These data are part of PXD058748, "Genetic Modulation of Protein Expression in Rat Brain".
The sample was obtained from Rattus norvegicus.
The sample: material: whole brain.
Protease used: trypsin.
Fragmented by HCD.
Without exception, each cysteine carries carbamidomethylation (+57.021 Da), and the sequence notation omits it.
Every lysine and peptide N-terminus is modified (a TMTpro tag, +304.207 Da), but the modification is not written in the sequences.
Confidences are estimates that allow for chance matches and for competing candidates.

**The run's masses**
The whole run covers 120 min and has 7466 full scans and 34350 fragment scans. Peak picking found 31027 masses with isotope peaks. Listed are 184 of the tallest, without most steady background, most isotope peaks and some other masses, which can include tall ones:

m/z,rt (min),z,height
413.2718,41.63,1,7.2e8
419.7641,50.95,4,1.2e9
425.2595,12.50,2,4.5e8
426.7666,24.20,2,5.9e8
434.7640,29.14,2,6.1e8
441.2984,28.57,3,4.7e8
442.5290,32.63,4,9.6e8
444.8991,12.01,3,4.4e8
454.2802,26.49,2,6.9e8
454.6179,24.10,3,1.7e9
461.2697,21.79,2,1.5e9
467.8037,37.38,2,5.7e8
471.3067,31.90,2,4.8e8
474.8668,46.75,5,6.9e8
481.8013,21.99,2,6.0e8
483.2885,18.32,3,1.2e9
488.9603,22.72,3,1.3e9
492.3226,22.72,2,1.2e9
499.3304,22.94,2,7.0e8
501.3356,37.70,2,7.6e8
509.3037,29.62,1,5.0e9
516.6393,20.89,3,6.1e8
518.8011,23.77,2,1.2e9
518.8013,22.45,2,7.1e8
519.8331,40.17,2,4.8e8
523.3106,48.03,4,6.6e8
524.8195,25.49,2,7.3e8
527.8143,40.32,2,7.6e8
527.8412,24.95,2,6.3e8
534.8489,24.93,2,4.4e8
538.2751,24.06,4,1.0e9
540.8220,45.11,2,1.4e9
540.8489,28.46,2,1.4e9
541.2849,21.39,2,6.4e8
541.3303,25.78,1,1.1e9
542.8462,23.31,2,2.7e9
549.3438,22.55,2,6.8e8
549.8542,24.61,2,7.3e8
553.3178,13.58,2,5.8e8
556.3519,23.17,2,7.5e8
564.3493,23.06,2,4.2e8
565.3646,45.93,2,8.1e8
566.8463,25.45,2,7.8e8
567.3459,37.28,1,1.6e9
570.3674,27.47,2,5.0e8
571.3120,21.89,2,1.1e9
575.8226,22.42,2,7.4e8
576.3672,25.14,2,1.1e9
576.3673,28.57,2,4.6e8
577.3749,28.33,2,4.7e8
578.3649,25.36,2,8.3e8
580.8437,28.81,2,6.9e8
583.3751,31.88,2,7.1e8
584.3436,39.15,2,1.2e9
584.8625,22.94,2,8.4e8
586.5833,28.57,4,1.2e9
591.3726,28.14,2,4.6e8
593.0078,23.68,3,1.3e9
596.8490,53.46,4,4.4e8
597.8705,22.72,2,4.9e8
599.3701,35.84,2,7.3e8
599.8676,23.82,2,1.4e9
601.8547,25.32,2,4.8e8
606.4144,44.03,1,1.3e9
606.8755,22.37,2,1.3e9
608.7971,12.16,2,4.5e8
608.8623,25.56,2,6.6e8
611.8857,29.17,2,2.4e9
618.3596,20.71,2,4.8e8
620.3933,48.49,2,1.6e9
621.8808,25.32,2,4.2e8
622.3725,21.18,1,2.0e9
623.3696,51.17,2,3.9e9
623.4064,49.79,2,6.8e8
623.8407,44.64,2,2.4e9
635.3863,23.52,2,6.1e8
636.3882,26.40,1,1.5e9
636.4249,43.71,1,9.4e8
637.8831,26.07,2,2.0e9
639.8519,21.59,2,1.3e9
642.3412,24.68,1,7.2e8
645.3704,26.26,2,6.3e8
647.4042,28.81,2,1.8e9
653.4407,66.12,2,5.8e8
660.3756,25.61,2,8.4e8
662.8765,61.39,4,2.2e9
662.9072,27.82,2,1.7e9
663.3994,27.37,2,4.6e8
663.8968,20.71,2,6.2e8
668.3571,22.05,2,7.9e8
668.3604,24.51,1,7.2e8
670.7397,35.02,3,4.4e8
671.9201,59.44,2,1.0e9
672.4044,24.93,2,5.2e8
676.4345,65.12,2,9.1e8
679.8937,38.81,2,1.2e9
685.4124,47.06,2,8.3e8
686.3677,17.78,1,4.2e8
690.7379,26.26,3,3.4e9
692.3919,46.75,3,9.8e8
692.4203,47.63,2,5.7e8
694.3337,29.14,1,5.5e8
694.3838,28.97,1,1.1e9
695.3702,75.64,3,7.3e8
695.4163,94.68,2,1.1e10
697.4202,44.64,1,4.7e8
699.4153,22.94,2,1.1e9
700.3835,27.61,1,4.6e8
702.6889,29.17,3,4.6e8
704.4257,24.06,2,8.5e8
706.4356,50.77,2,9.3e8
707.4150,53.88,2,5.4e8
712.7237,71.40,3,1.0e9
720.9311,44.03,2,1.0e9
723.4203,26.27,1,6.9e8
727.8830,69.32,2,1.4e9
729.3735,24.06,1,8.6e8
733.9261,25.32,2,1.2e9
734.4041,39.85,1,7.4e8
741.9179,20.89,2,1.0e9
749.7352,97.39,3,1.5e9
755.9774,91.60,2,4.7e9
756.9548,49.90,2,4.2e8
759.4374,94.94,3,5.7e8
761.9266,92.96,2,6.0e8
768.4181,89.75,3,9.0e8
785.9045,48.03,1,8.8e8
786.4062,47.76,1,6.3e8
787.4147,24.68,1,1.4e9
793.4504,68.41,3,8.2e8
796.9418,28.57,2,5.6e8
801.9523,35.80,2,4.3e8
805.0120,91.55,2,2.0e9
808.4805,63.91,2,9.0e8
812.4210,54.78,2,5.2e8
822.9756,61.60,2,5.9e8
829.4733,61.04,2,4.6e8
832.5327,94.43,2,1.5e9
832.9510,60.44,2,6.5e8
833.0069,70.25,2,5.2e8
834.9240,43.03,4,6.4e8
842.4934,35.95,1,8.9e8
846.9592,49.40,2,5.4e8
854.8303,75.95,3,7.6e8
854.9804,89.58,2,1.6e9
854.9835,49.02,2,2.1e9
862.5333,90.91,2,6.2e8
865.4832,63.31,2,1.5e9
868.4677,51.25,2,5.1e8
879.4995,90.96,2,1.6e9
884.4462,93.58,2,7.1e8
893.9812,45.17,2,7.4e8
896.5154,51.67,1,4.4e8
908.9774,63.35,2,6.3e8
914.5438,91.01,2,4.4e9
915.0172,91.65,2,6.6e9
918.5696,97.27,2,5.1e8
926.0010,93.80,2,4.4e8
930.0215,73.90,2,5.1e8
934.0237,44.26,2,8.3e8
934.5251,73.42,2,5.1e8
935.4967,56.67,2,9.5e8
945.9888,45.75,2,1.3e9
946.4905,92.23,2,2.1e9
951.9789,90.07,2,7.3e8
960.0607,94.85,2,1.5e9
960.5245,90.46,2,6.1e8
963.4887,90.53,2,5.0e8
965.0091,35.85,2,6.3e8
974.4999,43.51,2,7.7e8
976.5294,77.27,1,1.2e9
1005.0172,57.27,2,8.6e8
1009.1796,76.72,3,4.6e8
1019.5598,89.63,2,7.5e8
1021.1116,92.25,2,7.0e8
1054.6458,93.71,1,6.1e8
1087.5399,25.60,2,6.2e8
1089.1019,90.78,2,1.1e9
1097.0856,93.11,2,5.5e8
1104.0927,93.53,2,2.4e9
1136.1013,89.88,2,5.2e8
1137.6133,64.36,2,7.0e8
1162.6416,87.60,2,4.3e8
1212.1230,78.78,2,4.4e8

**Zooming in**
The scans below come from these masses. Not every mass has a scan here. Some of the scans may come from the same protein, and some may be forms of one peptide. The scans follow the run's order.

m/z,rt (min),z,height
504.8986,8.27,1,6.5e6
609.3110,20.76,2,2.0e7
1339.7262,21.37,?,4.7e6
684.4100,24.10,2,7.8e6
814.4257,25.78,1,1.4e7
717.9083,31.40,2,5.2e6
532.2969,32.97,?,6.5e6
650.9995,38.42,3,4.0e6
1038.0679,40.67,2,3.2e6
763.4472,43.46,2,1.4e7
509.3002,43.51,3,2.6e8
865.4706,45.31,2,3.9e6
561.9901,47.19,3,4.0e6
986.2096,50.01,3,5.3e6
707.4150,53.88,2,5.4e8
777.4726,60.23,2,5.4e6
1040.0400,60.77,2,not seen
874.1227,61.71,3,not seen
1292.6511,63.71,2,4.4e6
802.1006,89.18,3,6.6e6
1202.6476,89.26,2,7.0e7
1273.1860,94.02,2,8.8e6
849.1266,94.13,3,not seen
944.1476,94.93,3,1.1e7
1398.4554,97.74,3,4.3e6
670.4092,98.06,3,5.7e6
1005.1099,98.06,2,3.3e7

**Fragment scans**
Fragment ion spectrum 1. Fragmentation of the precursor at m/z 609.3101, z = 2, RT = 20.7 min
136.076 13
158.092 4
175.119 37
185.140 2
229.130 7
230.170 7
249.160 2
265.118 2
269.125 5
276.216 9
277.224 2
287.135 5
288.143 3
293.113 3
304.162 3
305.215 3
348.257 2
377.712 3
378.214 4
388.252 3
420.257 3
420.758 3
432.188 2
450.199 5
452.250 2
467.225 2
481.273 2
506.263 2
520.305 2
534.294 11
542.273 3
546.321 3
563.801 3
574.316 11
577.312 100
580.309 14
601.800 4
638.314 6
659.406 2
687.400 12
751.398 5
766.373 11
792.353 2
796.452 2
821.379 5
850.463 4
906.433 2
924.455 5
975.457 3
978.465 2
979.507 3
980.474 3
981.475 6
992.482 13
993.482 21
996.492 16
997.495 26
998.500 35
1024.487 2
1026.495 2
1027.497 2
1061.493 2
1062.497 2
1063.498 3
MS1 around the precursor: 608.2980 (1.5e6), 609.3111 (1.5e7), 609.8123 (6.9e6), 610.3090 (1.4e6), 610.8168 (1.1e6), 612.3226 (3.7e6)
Fragment matches: 175.12 [y1 +R]; 304.16 [y2 +E]; 467.23 [y3 +Y]; 580.31 [y4 +L]; 766.37 [y6 +GE]; 452.25 [b1 +M(+15.99)]; 638.31 [b3 +GE]; 751.40 [b4 +L]; 158.09 [y1-17]; 287.14 [y2-17]; 450.20 [y3-17]; 574.32 [b3-64]; 687.40 [b4-64]; 850.46 [b5-64]; 979.51 [b6-64]; 481.27 [a2]; 577.31 [p-64^2]; 136.08 [imm. Y]; 305.22 [tag ion]
Proposed sequence: M(+15.99)GELYER
Assignment confidence: 99%
Alternative assignments: none in contention

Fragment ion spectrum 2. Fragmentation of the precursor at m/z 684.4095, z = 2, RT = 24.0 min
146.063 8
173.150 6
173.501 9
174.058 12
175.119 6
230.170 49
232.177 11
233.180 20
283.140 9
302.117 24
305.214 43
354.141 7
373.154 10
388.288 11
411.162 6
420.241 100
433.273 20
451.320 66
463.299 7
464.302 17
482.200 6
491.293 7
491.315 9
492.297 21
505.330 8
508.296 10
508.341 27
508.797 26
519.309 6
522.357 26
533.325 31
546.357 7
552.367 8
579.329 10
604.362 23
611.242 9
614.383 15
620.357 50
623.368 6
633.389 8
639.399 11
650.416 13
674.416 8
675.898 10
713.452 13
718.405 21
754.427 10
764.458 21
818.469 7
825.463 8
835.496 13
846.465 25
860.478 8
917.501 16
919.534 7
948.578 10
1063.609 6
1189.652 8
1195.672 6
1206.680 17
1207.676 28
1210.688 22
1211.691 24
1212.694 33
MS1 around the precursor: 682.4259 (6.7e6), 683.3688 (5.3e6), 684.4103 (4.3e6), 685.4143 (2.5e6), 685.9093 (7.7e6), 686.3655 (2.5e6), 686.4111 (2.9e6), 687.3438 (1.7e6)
Fragment matches: 451.32 [y1 +K]; 522.36 [y2 +A]; 650.42 [y3 +Q]; 764.46 [y4 +N]; 835.50 [y5 +A]; 948.58 [y6 +I]; 420.24 [b1 +D]; 533.33 [b2 +I]; 604.36 [b3 +A]; 718.41 [b4 +N]; 846.47 [b5 +Q]; 917.50 [b6 +A]; 633.39 [y3-17]; 818.47 [y5-17]; 505.33 [a2]; 675.90 [p-17^2]; 305.21 [tag ion]
Proposed sequence: DIANQAK
Assignment confidence: 99%
Alternative assignments: none in contention

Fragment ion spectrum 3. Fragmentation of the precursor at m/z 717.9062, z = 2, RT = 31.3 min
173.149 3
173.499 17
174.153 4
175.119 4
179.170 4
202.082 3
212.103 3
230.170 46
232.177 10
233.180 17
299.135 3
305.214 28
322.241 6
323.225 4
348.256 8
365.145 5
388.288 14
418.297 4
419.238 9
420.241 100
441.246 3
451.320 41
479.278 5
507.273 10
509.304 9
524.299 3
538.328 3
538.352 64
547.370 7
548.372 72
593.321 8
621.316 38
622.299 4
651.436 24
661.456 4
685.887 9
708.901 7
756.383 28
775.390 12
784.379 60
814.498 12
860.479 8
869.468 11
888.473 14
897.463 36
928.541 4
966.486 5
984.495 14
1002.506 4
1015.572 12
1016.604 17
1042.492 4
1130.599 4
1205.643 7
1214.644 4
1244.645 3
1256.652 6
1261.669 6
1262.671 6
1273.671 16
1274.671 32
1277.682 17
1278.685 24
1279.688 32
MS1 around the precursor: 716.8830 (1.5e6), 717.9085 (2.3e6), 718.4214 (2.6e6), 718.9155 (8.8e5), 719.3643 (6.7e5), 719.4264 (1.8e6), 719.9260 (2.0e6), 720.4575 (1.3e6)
Fragment matches: 451.32 [y1 +K]; 538.35 [y2 +S]; 651.44 [y3 +I]; 814.50 [y4 +Y]; 928.54 [y5 +N]; 1015.57 [y6 +S]; 420.24 [b1 +D]; 507.27 [b2 +S]; 621.32 [b3 +N]; 784.38 [b4 +Y]; 897.46 [b5 +I]; 984.50 [b6 +S]; 966.49 [b6-18]; 479.28 [a2]; 593.32 [a3]; 756.38 [a4]; 869.47 [a5]; 708.90 [p-18^2]; 202.08 [SN internal]; 365.15 [SNY internal]; 305.21 [tag ion]
Proposed sequence: DSNYISK
Assignment confidence: 99%
Alternative assignments: none in contention

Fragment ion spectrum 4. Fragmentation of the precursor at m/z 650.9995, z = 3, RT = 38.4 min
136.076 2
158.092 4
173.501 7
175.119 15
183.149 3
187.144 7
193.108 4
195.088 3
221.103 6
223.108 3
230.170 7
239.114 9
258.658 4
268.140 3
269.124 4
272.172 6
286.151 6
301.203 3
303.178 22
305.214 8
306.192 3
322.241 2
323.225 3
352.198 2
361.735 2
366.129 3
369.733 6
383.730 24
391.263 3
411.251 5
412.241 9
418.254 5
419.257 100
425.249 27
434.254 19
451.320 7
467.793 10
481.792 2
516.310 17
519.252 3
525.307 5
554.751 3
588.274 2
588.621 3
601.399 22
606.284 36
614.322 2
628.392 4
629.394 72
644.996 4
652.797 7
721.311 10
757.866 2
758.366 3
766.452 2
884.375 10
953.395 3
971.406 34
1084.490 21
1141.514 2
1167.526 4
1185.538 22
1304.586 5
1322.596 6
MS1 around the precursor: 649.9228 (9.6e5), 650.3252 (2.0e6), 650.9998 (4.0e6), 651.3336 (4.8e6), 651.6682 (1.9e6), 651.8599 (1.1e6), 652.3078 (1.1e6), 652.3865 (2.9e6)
Fragment matches: 175.12 [y1 +R]; 303.18 [y2 +Q]; 519.25 [y4 +SE]; 606.28 [y5 +S]; 721.31 [y6 +D]; 884.38 [y7 +Y]; 971.41 [y8 +S]; 1084.49 [y9 +L]; 1185.54 [y10 +T]; 1322.60 [y11 +H]; 419.26 [b1 +N]; 516.31 [b2 +P]; 629.39 [b3 +L]; 766.45 [b4 +H]; 383.73 [b4^2]; 434.25 [b5^2 +T]; 158.09 [y1-17]; 286.15 [y2-17]; 588.27 [y5-18]; 953.40 [y8-18]; 1167.53 [y10-18]; 1304.59 [y11-18]; 652.80 [y11-18^2]; 757.87 [y13-18^2]; 425.25 [b5-18^2]; 481.79 [b6-18^2]; 525.31 [b7-18^2]; 391.26 [a1]; 601.40 [a3]; 645.00 [p-18^3]; 221.10 [HT-18 internal]; 239.11 [HT internal]; 352.20 [LHT internal]; 366.13 [SYD internal]; 136.08 [imm. Y]; 305.21 [tag ion]; 758.37 [y13-18^2 M+1]
Proposed sequence: NPLHTLSYDSSEQR
Assignment confidence: 99%
Alternative assignments: none in contention

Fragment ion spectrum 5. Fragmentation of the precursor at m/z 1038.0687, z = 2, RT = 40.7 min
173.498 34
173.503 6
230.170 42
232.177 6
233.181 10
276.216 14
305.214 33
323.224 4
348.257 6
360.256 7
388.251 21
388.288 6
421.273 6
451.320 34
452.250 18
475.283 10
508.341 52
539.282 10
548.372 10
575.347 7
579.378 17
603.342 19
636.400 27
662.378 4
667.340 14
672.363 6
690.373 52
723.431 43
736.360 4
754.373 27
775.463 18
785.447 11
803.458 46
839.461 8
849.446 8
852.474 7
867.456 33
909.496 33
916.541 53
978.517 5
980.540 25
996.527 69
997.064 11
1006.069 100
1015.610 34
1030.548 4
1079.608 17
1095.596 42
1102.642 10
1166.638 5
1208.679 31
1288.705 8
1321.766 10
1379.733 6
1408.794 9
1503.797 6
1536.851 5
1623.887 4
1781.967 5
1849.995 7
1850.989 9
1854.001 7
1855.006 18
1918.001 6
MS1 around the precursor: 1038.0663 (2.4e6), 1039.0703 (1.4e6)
Fragment matches: 451.32 [y1 +K]; 508.34 [y2 +G]; 579.38 [y3 +A]; 636.40 [y4 +G]; 723.43 [y5 +S]; 852.47 [y6 +E]; 909.50 [y7 +G]; 996.53 [y8 +S]; 1095.60 [y9 +V]; 1208.68 [y10 +I]; 1321.77 [y11 +I]; 1408.79 [y12 +S]; 1536.85 [y13 +Q]; 1623.89 [y14 +S]; 452.25 [b1 +M(+15.99)]; 539.28 [b2 +S]; 667.34 [b3 +Q]; 754.37 [b4 +S]; 867.46 [b5 +I]; 980.54 [b6 +I]; 1079.61 [b7 +V]; 1166.64 [b8 +S]; 978.52 [y8-18]; 475.28 [b2-64]; 603.34 [b3-64]; 690.37 [b4-64]; 736.36 [b4-18]; 803.46 [b5-64]; 849.45 [b5-18]; 916.54 [b6-64]; 1015.61 [b7-64]; 1102.64 [b8-64]; 1288.71 [b10-64]; 1503.80 [b13-64]; 839.46 [a5]; 1006.07 [p-64^2]; 305.21 [tag ion]
Proposed sequence: M(+15.99)SQSIIVSGESGAGK
Assignment confidence: 99%
Alternative assignments: none in contention

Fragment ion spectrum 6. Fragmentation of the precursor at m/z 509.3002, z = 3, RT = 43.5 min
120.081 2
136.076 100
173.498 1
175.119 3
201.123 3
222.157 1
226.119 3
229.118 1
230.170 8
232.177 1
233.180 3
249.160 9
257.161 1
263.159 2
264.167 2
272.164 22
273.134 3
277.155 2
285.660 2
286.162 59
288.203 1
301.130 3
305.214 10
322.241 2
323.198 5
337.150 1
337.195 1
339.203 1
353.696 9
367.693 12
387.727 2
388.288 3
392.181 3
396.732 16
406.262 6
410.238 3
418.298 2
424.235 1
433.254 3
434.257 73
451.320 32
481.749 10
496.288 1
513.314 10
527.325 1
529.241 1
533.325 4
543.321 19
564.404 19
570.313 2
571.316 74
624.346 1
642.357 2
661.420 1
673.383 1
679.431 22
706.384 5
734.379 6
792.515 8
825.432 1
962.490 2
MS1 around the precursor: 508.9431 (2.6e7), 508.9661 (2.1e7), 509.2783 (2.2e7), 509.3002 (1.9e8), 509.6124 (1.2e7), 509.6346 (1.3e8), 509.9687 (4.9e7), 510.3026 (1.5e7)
Fragment matches: 451.32 [y1 +K]; 564.40 [y2 +L]; 679.43 [y3 +D]; 792.52 [y4 +I]; 434.26 [b1 +E]; 571.32 [b2 +H]; 286.16 [b2^2]; 734.38 [b3 +Y]; 367.69 [b3^2]; 424.24 [b4^2 +I]; 962.49 [b5 +D]; 481.75 [b5^2]; 661.42 [y3-18]; 277.16 [b2-18^2]; 406.26 [a1]; 543.32 [a2]; 706.38 [a3]; 201.12 [ID-28 internal]; 229.12 [ID internal]; 273.13 [HY-28 internal]; 301.13 [HY internal]; 392.18 [YID internal]; 529.24 [HYID internal]; 136.08 [imm. Y]; 305.21 [tag ion]
Proposed sequence: EHYIDLK
Assignment confidence: 99%
Alternative assignments: none in contention

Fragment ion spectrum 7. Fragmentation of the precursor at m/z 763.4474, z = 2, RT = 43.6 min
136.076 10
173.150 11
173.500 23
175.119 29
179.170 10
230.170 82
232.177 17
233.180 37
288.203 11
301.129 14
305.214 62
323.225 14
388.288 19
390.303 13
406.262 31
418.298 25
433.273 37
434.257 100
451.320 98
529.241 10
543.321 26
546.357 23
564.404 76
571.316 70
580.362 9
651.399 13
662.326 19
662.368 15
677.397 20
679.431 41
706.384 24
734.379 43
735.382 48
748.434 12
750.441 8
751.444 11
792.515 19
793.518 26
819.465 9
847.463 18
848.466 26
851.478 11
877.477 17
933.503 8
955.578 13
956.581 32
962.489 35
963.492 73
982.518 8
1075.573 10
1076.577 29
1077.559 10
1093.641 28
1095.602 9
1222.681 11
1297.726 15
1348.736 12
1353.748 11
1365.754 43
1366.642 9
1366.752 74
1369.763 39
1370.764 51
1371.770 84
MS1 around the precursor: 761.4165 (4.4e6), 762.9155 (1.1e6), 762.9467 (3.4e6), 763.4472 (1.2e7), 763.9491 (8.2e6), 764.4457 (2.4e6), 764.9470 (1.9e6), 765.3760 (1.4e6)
Same neutral mass as scan 6, at another charge and at about the same time. The peaks in common include that scan's b1, b2, b3, b5, y1, y2, y3 and y4.
Fragment matches: 451.32 [y1 +K]; 564.40 [y2 +L]; 679.43 [y3 +D]; 792.52 [y4 +I]; 955.58 [y5 +Y]; 434.26 [b1 +E]; 571.32 [b2 +H]; 734.38 [b3 +Y]; 847.46 [b4 +I]; 962.49 [b5 +D]; 1075.57 [b6 +L]; 406.26 [a1]; 543.32 [a2]; 706.38 [a3]; 819.47 [a4]; 529.24 [HYID internal]; 136.08 [imm. Y]; 305.21 [tag ion]
Proposed sequence: EHYIDLK
Assignment confidence: 99%
Alternative assignments: none in contention

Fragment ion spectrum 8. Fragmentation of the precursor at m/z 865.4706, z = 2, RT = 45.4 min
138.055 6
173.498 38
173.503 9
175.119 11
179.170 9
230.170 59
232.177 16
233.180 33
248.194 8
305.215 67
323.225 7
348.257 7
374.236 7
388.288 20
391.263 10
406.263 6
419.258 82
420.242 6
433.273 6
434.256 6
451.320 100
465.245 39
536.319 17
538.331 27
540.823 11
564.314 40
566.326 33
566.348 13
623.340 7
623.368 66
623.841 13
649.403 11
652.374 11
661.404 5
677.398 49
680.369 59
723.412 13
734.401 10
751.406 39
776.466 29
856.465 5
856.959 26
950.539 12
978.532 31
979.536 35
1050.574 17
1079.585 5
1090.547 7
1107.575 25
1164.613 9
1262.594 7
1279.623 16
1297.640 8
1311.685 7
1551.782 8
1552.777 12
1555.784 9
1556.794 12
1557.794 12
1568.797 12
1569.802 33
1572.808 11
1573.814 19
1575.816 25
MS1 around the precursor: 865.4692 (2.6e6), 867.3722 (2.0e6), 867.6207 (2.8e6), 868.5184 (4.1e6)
Fragment matches: 451.32 [y1 +K]; 566.35 [y2 +D]; 623.37 [y3 +G]; 979.54 [y6 +NLE]; 1050.57 [y7 +A]; 1311.69 [y9 +FN]; 419.26 [b1 +N]; 566.33 [b2 +F]; 680.37 [b3 +N]; 751.41 [b4 +A]; 978.53 [b6 +NL]; 1107.58 [b7 +E]; 1279.62 [b9 +GD]; 734.40 [y4-18]; 1090.55 [b7-17]; 1262.59 [b9-17]; 391.26 [a1]; 538.33 [a2]; 652.37 [a3]; 723.41 [a4]; 950.54 [a6]; 1079.59 [a7]; 856.47 [p-18^2]; 856.96 [p-17^2]; 305.22 [tag ion]
Proposed sequence: NFNANLEGDK
Assignment confidence: 99%
Alternative assignments: none in contention

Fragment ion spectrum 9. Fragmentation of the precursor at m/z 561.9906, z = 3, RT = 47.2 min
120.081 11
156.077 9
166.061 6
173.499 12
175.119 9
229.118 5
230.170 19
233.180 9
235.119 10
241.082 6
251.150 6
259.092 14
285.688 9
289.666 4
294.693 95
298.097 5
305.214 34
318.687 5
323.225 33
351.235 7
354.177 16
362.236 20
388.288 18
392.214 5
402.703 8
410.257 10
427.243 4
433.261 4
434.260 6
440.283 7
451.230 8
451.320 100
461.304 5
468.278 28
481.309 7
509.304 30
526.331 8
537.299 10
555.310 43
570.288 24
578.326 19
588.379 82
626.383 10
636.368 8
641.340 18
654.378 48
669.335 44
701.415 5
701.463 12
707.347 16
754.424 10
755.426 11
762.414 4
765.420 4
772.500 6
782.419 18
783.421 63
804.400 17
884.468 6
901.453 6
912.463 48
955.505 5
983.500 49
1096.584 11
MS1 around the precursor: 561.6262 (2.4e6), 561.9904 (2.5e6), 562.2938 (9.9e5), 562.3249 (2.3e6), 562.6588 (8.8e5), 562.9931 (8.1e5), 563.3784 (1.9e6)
Fragment matches: 451.32 [y1 +K]; 588.38 [y2 +H]; 294.69 [y2^2]; 701.46 [y3 +I]; 351.24 [y3^2]; 772.50 [y4 +A]; 468.28 [b1 +Y]; 555.31 [b2 +S]; 654.38 [b3 +V]; 783.42 [b4 +E]; 912.46 [b5 +E]; 983.50 [b6 +A]; 1096.58 [b7 +I]; 537.30 [b2-18]; 636.37 [b3-18]; 440.28 [a1]; 626.38 [a3]; 755.43 [a4]; 884.47 [a5]; 955.51 [a6]; 229.12 [VE internal]; 241.08 [EE-18 internal]; 251.15 [IH internal]; 259.09 [EE internal]; 451.23 [EAIH internal]; 305.21 [tag ion]
Proposed sequence: YSVEEAIHK
Assignment confidence: 99%
Alternative assignments: none in contention

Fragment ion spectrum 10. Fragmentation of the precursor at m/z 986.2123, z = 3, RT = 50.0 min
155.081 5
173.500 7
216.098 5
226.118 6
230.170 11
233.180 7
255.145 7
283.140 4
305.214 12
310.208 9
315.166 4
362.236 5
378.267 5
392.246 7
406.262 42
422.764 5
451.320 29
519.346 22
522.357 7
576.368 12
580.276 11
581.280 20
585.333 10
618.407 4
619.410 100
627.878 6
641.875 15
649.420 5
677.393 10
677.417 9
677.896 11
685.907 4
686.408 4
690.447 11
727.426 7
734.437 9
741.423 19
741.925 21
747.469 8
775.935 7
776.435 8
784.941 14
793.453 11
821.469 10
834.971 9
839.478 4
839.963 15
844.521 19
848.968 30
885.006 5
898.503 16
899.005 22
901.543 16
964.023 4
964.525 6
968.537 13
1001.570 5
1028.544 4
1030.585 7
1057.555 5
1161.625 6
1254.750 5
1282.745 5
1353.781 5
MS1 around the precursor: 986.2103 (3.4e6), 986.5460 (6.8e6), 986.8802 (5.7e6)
Fragment matches: 451.32 [y1 +K]; 522.36 [y2 +A]; 619.41 [y3 +P]; 310.21 [y3^2]; 690.45 [y4 +A]; 747.47 [y5 +G]; 844.52 [y6 +P]; 422.76 [y6^2]; 901.54 [y7 +G]; 1030.59 [y8 +E]; 1161.63 [y9 +M]; 392.25 [b1 +S]; 1001.57 [b7]; 585.33 [b9^2 +PA]; 1282.75 [b10 +I]; 641.88 [b10^2]; 1353.78 [b11 +A]; 677.39 [b11^2]; 741.42 [b12^2 +Q]; 784.94 [b13^2 +S]; 848.97 [b14^2 +Q]; 898.50 [b15^2 +V]; 964.02 [b16^2 +M]; 1028.54 [b17^2 +E]; 775.94 [b13-18^2]; 839.96 [b14-18^2]; 1254.75 [a10]; 155.08 [GP internal]; 216.10 [QS internal]; 226.12 [PGA internal]; 283.14 [GPGA internal]; 315.17 [SQV internal]; 305.21 [tag ion]; 677.90 [b11^2 M+1]; 741.93 [b12^2 M+1]; 776.44 [b13-18^2 M+1]; 899.01 [b15^2 M+1]; 964.53 [b16^2 M+1]
Proposed sequence: SPRPTSAPAIAQSQVMEGPGAPAK
Assignment confidence: 99%
Alternative assignments: none in contention

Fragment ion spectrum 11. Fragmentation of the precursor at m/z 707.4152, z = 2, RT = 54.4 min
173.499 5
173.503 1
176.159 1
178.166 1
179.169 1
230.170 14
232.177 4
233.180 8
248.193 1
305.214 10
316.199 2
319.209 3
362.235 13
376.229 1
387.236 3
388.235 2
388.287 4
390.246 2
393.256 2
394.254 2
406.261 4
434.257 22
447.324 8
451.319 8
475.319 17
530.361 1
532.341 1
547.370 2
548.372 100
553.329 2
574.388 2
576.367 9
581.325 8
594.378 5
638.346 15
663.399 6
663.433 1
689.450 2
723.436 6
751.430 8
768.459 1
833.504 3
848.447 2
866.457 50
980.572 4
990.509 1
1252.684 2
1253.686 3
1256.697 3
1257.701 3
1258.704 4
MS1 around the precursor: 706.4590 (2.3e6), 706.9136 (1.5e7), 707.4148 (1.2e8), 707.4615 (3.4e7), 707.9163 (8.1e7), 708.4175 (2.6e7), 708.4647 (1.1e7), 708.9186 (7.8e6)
Fragment matches: 451.32 [y1 +K]; 548.37 [y2 +P]; 663.40 [y3 +D]; 833.50 [y5 +GI]; 980.57 [y6 +F]; 434.26 [b1 +E]; 581.33 [b2 +F]; 638.35 [b3 +G]; 751.43 [b4 +I]; 866.46 [b5 +D]; 530.36 [y2-18]; 848.45 [b5-18]; 406.26 [a1]; 553.33 [a2]; 723.44 [a4]; 305.21 [tag ion]
Proposed sequence: EFGIDPK
Assignment confidence: 99%
Alternative assignments: none in contention

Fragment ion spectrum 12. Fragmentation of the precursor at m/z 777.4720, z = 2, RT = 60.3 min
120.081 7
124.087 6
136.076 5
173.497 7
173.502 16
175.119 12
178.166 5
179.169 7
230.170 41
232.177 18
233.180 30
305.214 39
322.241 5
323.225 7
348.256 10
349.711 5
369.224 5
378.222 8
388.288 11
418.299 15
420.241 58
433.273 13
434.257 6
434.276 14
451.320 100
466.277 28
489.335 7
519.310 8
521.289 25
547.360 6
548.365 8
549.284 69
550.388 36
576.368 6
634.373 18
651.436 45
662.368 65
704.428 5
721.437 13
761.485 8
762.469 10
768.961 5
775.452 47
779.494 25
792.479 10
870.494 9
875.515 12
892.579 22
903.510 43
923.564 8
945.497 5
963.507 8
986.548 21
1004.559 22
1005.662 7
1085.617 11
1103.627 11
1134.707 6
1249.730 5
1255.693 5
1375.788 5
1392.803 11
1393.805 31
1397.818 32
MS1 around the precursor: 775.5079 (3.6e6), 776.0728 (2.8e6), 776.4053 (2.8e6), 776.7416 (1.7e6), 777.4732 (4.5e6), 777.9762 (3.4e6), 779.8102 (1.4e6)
Fragment matches: 451.32 [y1 +K]; 550.39 [y2 +V]; 651.44 [y3 +T]; 779.49 [y4 +Q]; 892.58 [y5 +L]; 1005.66 [y6 +I]; 1134.71 [y7 +E]; 420.24 [b1 +D]; 549.28 [b2 +E]; 662.37 [b3 +I]; 775.45 [b4 +L]; 903.51 [b5 +Q]; 1004.56 [b6 +T]; 1103.63 [b7 +V]; 761.49 [y4-18]; 762.47 [y4-17]; 986.55 [b6-18]; 1085.62 [b7-18]; 521.29 [a2]; 634.37 [a3]; 875.52 [a5]; 768.96 [p-17^2]; 305.21 [tag ion]
Proposed sequence: DEILQTVK
Assignment confidence: 99%
Alternative assignments: none in contention

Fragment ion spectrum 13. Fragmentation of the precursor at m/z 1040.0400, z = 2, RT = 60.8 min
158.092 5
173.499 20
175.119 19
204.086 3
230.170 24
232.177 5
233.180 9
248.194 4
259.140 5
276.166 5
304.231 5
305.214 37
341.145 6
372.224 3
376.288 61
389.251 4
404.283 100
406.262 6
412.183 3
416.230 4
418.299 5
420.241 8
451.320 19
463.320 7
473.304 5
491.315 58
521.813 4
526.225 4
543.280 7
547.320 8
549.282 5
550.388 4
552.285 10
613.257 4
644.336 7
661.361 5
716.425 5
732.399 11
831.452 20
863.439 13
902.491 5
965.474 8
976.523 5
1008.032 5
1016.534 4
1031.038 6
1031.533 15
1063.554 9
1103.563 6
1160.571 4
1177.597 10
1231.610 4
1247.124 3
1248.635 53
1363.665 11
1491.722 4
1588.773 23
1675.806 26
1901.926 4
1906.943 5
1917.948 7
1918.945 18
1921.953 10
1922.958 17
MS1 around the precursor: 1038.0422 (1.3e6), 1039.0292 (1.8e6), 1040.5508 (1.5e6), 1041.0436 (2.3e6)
Fragment matches: 175.12 [y1 +R]; 276.17 [y2 +T]; 389.25 [y3 +L]; 547.32 [y5 +GT]; 661.36 [y6 +N]; 732.40 [y7 +A]; 863.44 [y8 +M]; 976.52 [y9 +L]; 1063.55 [y10 +S]; 1177.60 [y11 +N]; 1248.64 [y12 +A]; 1363.67 [y13 +D]; 1491.72 [y14 +Q]; 1588.77 [y15 +P]; 1675.81 [y16 +S]; 404.28 [b1 +V]; 491.32 [b2 +S]; 716.43 [b4 +PQ]; 831.45 [b5 +D]; 902.49 [b6 +A]; 1016.53 [b7 +N]; 1103.56 [b8 +S]; 158.09 [y1-17]; 259.14 [y2-17]; 372.22 [y3-17]; 644.34 [y6-17]; 1160.57 [y11-17]; 1231.61 [y12-17]; 473.30 [b2-18]; 376.29 [a1]; 463.32 [a2]; 1031.04 [p-18^2]; 1031.53 [p-17^2]; 341.15 [PQD internal]; 412.18 [PQDA internal]; 526.23 [PQDAN internal]; 613.26 [PQDANS internal]; 305.21 [tag ion]
Proposed sequence: VSPQDANSLMANGTLTR
Assignment confidence: 99%
Alternative assignments: none in contention

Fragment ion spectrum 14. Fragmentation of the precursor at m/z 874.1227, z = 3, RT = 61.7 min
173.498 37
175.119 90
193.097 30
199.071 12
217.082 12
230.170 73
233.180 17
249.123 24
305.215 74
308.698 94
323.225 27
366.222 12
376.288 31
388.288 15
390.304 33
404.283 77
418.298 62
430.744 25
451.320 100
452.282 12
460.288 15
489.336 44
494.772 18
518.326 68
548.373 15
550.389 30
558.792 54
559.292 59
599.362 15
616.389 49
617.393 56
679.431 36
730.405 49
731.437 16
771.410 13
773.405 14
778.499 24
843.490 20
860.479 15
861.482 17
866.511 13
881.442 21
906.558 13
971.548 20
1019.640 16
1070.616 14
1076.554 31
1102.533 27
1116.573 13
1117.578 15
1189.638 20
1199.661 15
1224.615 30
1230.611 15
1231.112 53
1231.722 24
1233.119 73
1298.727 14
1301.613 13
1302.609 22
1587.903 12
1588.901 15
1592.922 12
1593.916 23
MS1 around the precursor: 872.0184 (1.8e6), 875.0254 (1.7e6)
Fragment matches: 175.12 [y1 +R]; 616.39 [y5]; 308.70 [y5^2]; 1116.57 [y10]; 558.79 [y10^2]; 418.30 [b1 +I]; 489.34 [b2 +A]; 617.39 [b3 +Q]; 731.44 [b4 +N]; 860.48 [b5 +E]; 1076.55 [b7 +SE]; 1189.64 [b8 +L]; 599.36 [y5-17]; 771.41 [y7-17]; 1301.61 [y12-17]; 390.30 [a1]; 305.22 [tag ion]; 559.29 [y10^2 M+1]; 1117.58 [y10 M+1]
Proposed sequence: IAQNESELISDEAQGDTALRR
Assignment confidence: 99%
Alternative assignments: none in contention

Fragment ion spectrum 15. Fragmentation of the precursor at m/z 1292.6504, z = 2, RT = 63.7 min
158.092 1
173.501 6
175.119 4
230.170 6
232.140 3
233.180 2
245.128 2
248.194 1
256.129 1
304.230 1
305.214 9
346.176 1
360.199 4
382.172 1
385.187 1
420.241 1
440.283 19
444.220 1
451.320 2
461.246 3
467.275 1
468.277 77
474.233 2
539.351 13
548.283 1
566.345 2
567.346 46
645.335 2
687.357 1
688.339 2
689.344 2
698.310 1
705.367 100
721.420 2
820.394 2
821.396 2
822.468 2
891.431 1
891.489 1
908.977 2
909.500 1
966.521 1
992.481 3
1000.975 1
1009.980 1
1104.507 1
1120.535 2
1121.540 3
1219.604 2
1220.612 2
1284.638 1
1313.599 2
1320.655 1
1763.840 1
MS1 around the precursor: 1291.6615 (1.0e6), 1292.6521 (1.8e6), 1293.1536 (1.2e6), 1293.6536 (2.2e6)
Fragment matches: 175.12 [y1 +R]; 232.14 [y2 +G]; 360.20 [y4 +GA]; 461.25 [y5 +T]; 705.37 [y7 +PF]; 820.39 [y8 +D]; 891.43 [y9 +A]; 992.48 [y10 +T]; 1120.54 [y11 +Q]; 1219.60 [y12 +V]; 1320.66 [y13 +T]; 468.28 [b1 +Y]; 567.35 [b2 +V]; 721.42 [b4 +PG]; 822.47 [b5 +T]; 909.50 [b6 +S]; 966.52 [b7 +G]; 158.09 [y1-17]; 444.22 [y5-17]; 687.36 [y7-18]; 688.34 [y7-17]; 1000.98 [y21-17^2]; 891.49 [b6-18]; 440.28 [a1]; 539.35 [a2]; 245.13 [PF internal]; 256.13 [PGT internal]; 346.18 [PFT internal]; 474.23 [PFTGA internal]; 305.21 [tag ion]; 821.40 [y8 M+1]; 1121.54 [y11 M+1]; 1220.61 [y12 M+1]
Proposed sequence: YVPGTSGPSNTVQTADPFTGAGR
Assignment confidence: 99%
Alternative assignments: none in contention

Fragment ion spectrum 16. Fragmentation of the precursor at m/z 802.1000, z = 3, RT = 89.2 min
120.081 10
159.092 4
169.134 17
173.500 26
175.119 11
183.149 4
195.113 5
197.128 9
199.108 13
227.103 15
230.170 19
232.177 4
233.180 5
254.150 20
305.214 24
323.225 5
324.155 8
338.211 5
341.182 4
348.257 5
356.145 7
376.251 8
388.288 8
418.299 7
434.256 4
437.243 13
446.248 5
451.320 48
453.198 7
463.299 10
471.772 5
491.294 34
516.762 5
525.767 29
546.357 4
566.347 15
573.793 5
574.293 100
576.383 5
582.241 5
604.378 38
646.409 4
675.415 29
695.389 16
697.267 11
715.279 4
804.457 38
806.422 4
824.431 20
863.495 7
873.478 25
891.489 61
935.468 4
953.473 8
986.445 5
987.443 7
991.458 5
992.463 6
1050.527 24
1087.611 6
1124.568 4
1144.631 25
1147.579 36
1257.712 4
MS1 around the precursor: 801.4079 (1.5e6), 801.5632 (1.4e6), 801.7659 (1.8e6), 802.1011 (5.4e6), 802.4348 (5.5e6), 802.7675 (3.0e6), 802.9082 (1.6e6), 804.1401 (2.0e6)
Fragment matches: 451.32 [y1 +K]; 566.35 [y2 +D]; 695.39 [y3 +E]; 824.43 [y4 +E]; 953.47 [y5 +E]; 1050.53 [y6 +P]; 525.77 [y6^2]; 1147.58 [y7 +P]; 574.29 [y7^2]; 491.29 [b1 +W]; 604.38 [b2 +L]; 675.42 [b3 +A]; 804.46 [b4 +E]; 891.49 [b5 +S]; 1087.61 [b7 +PV]; 1144.63 [b8 +G]; 1257.71 [b9 +L]; 806.42 [y4-18]; 935.47 [y5-18]; 516.76 [y6-18^2]; 873.48 [b5-18]; 463.30 [a1]; 576.38 [a2]; 863.50 [a5]; 169.13 [PV-28 internal]; 195.11 [PP internal]; 197.13 [PV internal]; 199.11 [PE-28 internal]; 227.10 [PE internal]; 254.15 [PVG internal]; 324.16 [PPE internal]; 341.18 [SPVG internal]; 356.15 [PEE internal]; 453.20 [PPEE internal]; 582.24 [PPEEE internal]; 697.27 [PPEEED internal]; 159.09 [imm. W]; 305.21 [tag ion]
Proposed sequence: WLAESPVGLPPEEEDK
Assignment confidence: 99%
Alternative assignments: none in contention

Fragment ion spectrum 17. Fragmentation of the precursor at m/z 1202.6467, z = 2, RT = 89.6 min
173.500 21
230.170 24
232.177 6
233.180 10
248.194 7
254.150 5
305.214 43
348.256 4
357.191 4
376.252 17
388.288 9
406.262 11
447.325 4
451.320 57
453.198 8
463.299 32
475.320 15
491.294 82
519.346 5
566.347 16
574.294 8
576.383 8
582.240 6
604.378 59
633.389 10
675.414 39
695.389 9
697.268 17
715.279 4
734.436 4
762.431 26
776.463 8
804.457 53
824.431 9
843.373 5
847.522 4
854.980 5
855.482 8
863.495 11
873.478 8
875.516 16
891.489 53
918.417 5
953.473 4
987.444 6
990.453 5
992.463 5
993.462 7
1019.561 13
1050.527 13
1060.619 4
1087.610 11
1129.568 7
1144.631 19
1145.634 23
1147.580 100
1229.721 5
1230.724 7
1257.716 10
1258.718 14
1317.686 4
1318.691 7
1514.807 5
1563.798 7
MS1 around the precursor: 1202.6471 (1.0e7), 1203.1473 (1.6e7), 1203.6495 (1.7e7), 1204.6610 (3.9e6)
The same neutral mass as scan 16, in a different charge state and at about the same time. The peaks in common include scan 16's b9, y1, y2, y3, y4, y5, y6 and y7.
Fragment matches: 451.32 [y1 +K]; 566.35 [y2 +D]; 695.39 [y3 +E]; 824.43 [y4 +E]; 953.47 [y5 +E]; 1050.53 [y6 +P]; 1147.58 [y7 +P]; 1317.69 [y9 +GL]; 491.29 [b1 +W]; 604.38 [b2 +L]; 675.41 [b3 +A]; 804.46 [b4 +E]; 891.49 [b5 +S]; 1087.61 [b7 +PV]; 1144.63 [b8 +G]; 1257.72 [b9 +L]; 1129.57 [y7-18]; 873.48 [b5-18]; 463.30 [a1]; 576.38 [a2]; 776.46 [a4]; 863.50 [a5]; 1229.72 [a9]; 254.15 [PVG internal]; 453.20 [PPEE internal]; 582.24 [PPEEE internal]; 697.27 [PPEEED internal]; 305.21 [tag ion]; 1145.63 [b8 M+1]; 1258.72 [b9 M+1]
Proposed sequence: WLAESPVGLPPEEEDK
Assignment confidence: 99%
Alternative assignments: none in contention

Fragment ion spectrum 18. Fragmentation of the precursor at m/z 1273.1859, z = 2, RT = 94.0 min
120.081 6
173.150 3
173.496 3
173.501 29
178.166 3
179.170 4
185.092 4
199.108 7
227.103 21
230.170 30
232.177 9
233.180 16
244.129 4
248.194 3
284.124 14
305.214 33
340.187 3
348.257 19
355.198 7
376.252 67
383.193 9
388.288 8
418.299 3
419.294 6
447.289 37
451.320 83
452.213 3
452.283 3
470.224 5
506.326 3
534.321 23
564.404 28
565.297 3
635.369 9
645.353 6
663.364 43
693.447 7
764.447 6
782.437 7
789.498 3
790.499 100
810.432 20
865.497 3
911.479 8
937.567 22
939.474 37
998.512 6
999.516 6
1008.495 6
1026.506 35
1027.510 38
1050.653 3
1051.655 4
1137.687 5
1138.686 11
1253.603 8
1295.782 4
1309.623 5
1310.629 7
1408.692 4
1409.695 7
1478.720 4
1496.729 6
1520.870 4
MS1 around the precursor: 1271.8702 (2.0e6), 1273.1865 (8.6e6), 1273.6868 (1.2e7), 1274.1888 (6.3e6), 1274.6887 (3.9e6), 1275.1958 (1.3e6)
Fragment matches: 451.32 [y1 +K]; 564.40 [y2 +L]; 693.45 [y3 +E]; 790.50 [y4 +P]; 937.57 [y5 +F]; 1050.65 [y6 +L]; 1137.69 [y7 +S]; 376.25 [b1 +A]; 447.29 [b2 +A]; 534.32 [b3 +S]; 663.36 [b4 +E]; 810.43 [b5 +F]; 939.47 [b6 +E]; 1026.51 [b7 +S]; 1309.62 [b10 +PEG]; 1408.69 [b11 +V]; 645.35 [b4-18]; 1008.50 [b7-18]; 348.26 [a1]; 419.29 [a2]; 506.33 [a3]; 635.37 [a4]; 782.44 [a5]; 911.48 [a6]; 998.51 [a7]; 185.09 [SP internal]; 199.11 [PE-28 internal]; 227.10 [PE internal]; 244.13 [GVS internal]; 284.12 [PEG internal]; 340.19 [PEL internal]; 383.19 [PEGV internal]; 470.22 [PEGVS internal]; 120.08 [imm. F]; 305.21 [tag ion]; 999.52 [a7 M+1]; 1027.51 [b7 M+1]; 1051.66 [y6 M+1]; 1310.63 [b10 M+1]
Proposed sequence: AASEFESPEGVSLFPELK
Assignment confidence: 99%
Alternative assignments: none in contention

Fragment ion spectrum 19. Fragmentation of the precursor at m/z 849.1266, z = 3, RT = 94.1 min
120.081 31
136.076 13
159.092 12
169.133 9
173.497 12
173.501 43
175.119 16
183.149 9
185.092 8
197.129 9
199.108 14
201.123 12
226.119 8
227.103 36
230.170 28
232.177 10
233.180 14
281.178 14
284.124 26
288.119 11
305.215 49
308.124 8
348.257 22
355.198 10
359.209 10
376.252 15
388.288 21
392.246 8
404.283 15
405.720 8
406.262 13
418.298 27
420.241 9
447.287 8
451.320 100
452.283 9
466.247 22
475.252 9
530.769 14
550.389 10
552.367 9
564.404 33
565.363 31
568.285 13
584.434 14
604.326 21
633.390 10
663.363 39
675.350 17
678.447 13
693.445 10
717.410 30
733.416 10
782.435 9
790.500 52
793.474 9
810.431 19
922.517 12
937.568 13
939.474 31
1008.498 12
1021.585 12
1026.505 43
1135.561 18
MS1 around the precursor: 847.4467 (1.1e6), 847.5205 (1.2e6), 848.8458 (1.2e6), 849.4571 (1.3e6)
The same neutral mass as scan 18, at another charge and at about the same time. Shared peaks include scan 18's b5, b6, b7, y1, y2, y3, y4 and y5.
Fragment matches: 451.32 [y1 +K]; 564.40 [y2 +L]; 693.45 [y3 +E]; 790.50 [y4 +P]; 937.57 [y5 +F]; 376.25 [b1 +A]; 447.29 [b2 +A]; 663.36 [b4 +SE]; 810.43 [b5 +F]; 939.47 [b6 +E]; 1026.51 [b7 +S]; 1008.50 [b7-18]; 348.26 [a1]; 782.44 [a5]; 284.12 [PEG internal]; 288.12 [ASE internal]; 120.08 [imm. F]; 305.22 [tag ion]
Proposed sequence: AASEFESPEGVSLFPELK
Assignment confidence: 99%
Alternative assignments: none in contention

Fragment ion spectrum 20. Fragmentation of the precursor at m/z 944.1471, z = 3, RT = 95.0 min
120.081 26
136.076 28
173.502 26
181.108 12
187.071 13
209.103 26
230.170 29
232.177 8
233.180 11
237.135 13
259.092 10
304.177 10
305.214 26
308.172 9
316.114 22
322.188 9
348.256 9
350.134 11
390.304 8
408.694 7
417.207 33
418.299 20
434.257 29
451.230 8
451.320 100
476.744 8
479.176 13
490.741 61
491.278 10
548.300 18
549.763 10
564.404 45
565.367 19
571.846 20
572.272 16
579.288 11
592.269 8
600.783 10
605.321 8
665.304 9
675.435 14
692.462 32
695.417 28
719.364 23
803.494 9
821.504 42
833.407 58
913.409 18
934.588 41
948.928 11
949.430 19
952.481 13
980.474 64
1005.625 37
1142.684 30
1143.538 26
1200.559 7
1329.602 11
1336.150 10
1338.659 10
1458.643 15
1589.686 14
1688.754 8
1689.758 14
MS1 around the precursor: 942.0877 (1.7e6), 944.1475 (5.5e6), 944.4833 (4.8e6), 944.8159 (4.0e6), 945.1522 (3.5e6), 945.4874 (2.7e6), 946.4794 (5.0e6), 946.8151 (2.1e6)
Fragment matches: 451.32 [y1 +K]; 564.40 [y2 +L]; 692.46 [y3 +Q]; 821.50 [y4 +E]; 934.59 [y5 +L]; 1005.63 [y6 +A]; 1142.68 [y7 +H]; 571.85 [y7^2]; 434.26 [b1 +E]; 491.28 [b2 +G]; 548.30 [b3 +G]; 605.32 [b4 +G]; 719.36 [b5 +N]; 833.41 [b6 +N]; 980.47 [b7 +F]; 1143.54 [b8 +Y]; 1200.56 [b9 +G]; 1329.60 [b10 +E]; 1458.64 [b11 +E]; 1589.69 [b12 +M]; 1688.75 [b13 +V]; 913.41 [b14^2 +H]; 948.93 [b15^2 +A]; 675.44 [y3-17]; 803.49 [y4-18]; 952.48 [a7]; 181.11 [HA-28 internal]; 187.07 [GE internal]; 209.10 [HA internal]; 237.14 [VH internal]; 259.09 [EE internal]; 308.17 [VHA internal]; 316.11 [GEE internal]; 322.19 [HAL internal]; 350.13 [YGE internal]; 451.23 [HALE internal]; 479.18 [YGEE internal]; 120.08 [imm. F]; 136.08 [imm. Y]; 305.21 [tag ion]; 949.43 [b15^2 M+1]; 1689.76 [b13 M+1]
Proposed sequence: EGGGNNFYGEEMVHALEQLK
Assignment confidence: 99%
Alternative assignments: none in contention

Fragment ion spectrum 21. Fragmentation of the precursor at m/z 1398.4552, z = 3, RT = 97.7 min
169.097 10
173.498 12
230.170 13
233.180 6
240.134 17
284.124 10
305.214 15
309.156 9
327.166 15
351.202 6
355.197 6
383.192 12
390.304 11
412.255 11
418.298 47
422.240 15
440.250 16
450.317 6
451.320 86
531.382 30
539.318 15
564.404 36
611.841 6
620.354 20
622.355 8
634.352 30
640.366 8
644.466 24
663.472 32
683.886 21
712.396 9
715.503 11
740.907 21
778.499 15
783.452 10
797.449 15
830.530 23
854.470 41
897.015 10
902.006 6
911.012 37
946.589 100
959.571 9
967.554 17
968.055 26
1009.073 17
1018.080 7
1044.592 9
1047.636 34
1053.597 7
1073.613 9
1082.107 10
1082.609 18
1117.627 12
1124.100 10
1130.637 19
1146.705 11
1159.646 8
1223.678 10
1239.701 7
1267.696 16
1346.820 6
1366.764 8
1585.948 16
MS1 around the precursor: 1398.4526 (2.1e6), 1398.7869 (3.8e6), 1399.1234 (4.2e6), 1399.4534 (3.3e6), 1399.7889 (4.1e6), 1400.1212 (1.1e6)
Fragment matches: 451.32 [y1 +K]; 564.40 [y2 +I]; 663.47 [y3 +V]; 778.50 [y4 +D]; 946.59 [y6 +PA]; 1047.64 [y7 +T]; 1146.71 [y8 +V]; 1346.82 [y10 +SL]; 1585.95 [y13 +PAA]; 1044.59 [y19^2]; 418.30 [b1 +L]; 531.38 [b2 +L]; 644.47 [b3 +L]; 715.50 [b4 +A]; 830.53 [b5 +D]; 959.57 [b6 +E]; 1073.61 [b7 +N]; 1130.64 [b8 +G]; 1267.70 [b9 +H]; 634.35 [b9^2]; 1366.76 [b10 +V]; 683.89 [b10^2]; 712.40 [b11^2 +G]; 740.91 [b12^2 +G]; 797.45 [b13^2 +I]; 854.47 [b14^2 +N]; 911.01 [b15^2 +L]; 967.55 [b16^2 +L]; 1018.08 [b17^2 +T]; 1053.60 [b18^2 +A]; 1082.11 [b19^2 +G]; 1117.63 [b20^2 +A]; 902.01 [b15-18^2]; 1009.07 [b17-18^2]; 390.30 [a1]; 1239.70 [a9]; 169.10 [PA internal]; 240.13 [PAA internal]; 284.12 [PAD internal]; 327.17 [PAAS internal]; 383.19 [PADV internal]; 440.25 [PAASL internal]; 539.32 [PAASLV internal]; 305.21 [tag ion]; 968.06 [b16^2 M+1]; 1082.61 [b19^2 M+1]
Proposed sequence: LLLADENGHVGGINLLTAGAM(+15.99)AGVPAASLVTPADVIK
Assignment confidence: 99%
Alternative assignments: none in contention

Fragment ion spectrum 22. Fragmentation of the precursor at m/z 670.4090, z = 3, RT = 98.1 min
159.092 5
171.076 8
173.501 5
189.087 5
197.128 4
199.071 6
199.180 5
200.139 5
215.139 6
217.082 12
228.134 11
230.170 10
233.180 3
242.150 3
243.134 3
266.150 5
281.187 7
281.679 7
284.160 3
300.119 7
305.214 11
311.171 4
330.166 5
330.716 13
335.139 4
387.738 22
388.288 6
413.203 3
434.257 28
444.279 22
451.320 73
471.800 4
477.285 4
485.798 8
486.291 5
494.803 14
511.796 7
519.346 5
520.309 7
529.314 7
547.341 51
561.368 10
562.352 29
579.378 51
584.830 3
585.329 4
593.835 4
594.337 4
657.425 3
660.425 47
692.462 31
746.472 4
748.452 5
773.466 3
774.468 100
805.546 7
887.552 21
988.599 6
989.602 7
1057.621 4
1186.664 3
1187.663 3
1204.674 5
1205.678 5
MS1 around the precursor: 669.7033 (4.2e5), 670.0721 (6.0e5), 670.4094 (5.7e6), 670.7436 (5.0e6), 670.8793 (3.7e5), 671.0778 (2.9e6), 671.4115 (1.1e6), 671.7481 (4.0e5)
Fragment matches: 451.32 [y1 +K]; 579.38 [y2 +Q]; 692.46 [y3 +L]; 805.55 [y4 +L]; 434.26 [b1 +E]; 547.34 [b2 +I]; 660.43 [b3 +L]; 774.47 [b4 +N]; 887.55 [b5 +L]; 988.60 [b6 +T]; 1204.67 [b8 +SE]; 561.37 [y2-18]; 562.35 [y2-17]; 281.68 [y2-17^2]; 1057.62 [b7-18]; 1186.66 [b8-18]; 519.35 [a2]; 746.47 [a4]; 171.08 [TS-18 internal]; 189.09 [TS internal]; 197.13 [LT-18 internal]; 199.07 [SE-18 internal]; 200.14 [LN-28 internal]; 215.14 [LT internal]; 217.08 [SE internal]; 228.13 [LN internal]; 242.15 [LQ internal]; 243.13 [EL internal]; 330.17 [SEL internal]; 305.21 [tag ion]; 989.60 [b6 M+1]; 1187.66 [b8-18 M+1]; 1205.68 [b8 M+1]
Proposed sequence: EILNLTSELLQK
Assignment confidence: 99%
Alternative assignments: none in contention

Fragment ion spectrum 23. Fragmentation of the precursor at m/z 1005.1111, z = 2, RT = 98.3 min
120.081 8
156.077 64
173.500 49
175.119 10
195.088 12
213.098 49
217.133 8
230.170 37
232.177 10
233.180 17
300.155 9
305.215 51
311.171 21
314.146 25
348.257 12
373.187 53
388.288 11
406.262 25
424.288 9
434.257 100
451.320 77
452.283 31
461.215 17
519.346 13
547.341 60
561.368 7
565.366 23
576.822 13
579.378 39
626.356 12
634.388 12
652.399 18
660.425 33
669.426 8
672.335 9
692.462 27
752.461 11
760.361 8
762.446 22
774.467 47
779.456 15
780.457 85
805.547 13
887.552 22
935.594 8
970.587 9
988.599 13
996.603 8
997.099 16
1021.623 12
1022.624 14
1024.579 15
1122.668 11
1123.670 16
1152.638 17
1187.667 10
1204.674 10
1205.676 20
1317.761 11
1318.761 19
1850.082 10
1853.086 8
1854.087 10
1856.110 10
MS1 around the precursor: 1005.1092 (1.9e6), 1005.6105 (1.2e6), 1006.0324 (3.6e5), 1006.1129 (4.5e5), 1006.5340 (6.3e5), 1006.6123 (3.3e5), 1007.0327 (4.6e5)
Same neutral mass as scan 22, at another charge and at about the same time. The peaks in common include that scan's b4, b5, b6, b8, y1, y2, y3 and y4.
Fragment matches: 451.32 [y1 +K]; 579.38 [y2 +Q]; 692.46 [y3 +L]; 805.55 [y4 +L]; 1021.62 [y6 +SE]; 1122.67 [y7 +T]; 434.26 [b1 +E]; 547.34 [b2 +I]; 660.43 [b3 +L]; 774.47 [b4 +N]; 887.55 [b5 +L]; 988.60 [b6 +T]; 1204.67 [b8 +SE]; 1317.76 [b9 +L]; 561.37 [y2-18]; 970.59 [b6-18]; 406.26 [a1]; 519.35 [a2]; 996.60 [p-17^2]; 305.22 [tag ion]; 997.10 [p-17^2 M+1]; 1022.62 [y6 M+1]
Proposed sequence: EILNLTSELLQK
Assignment confidence: 99%
Alternative assignments: none in contention

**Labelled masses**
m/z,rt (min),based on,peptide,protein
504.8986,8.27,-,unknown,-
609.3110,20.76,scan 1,M(+15.99)GELYER,Nefh
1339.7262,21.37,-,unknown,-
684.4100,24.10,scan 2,DIANQAK,Arhgef2
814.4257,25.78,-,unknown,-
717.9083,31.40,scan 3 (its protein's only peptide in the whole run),DSNYISK,Pdgfrb (rests on one peptide)
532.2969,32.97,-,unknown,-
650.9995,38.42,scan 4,NPLHTLSYDSSEQR,Sphkap
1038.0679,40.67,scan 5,M(+15.99)SQSIIVSGESGAGK,Myo6
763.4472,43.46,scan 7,EHYIDLK,Nme1
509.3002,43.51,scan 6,EHYIDLK,Nme1
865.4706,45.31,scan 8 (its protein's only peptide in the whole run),NFNANLEGDK,Ptprc (rests on one peptide)
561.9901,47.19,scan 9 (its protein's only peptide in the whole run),YSVEEAIHK,Snx10 (rests on one peptide)
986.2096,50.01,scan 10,SPRPTSAPAIAQSQVMEGPGAPAK,Epb41
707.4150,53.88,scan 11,EFGIDPK,Gpi
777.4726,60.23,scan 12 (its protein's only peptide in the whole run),DEILQTVK,Lrsam1 (rests on one peptide)
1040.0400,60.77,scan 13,VSPQDANSLMANGTLTR,Ctnnd1
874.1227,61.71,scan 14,IAQNESELISDEAQGDTALRR,Myo6
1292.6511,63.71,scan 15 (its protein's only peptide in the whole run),YVPGTSGPSNTVQTADPFTGAGR,Plaa (rests on one peptide)
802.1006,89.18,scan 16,WLAESPVGLPPEEEDK,Map1a
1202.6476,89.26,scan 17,WLAESPVGLPPEEEDK,Map1a
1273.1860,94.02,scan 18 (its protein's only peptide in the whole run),AASEFESPEGVSLFPELK,Clstn1 (rests on one peptide)
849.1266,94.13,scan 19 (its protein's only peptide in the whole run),AASEFESPEGVSLFPELK,Clstn1 (rests on one peptide)
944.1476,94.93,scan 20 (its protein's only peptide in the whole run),EGGGNNFYGEEMVHALEQLK,Gss (rests on one peptide)
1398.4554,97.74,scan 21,LLLADENGHVGGINLLTAGAM(+15.99)AGVPAASLVTPADVIK,Slc25a12
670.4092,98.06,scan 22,EILNLTSELLQK,Setd3
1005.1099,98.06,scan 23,EILNLTSELLQK,Setd3

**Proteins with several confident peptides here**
- Scans 5 and 14: 2 peptides of Unconventional myosin-VI (Myo6, A0A8I5Y7N7). These scans cover residues 143-157 and 1016-1036 of its 1274 residues.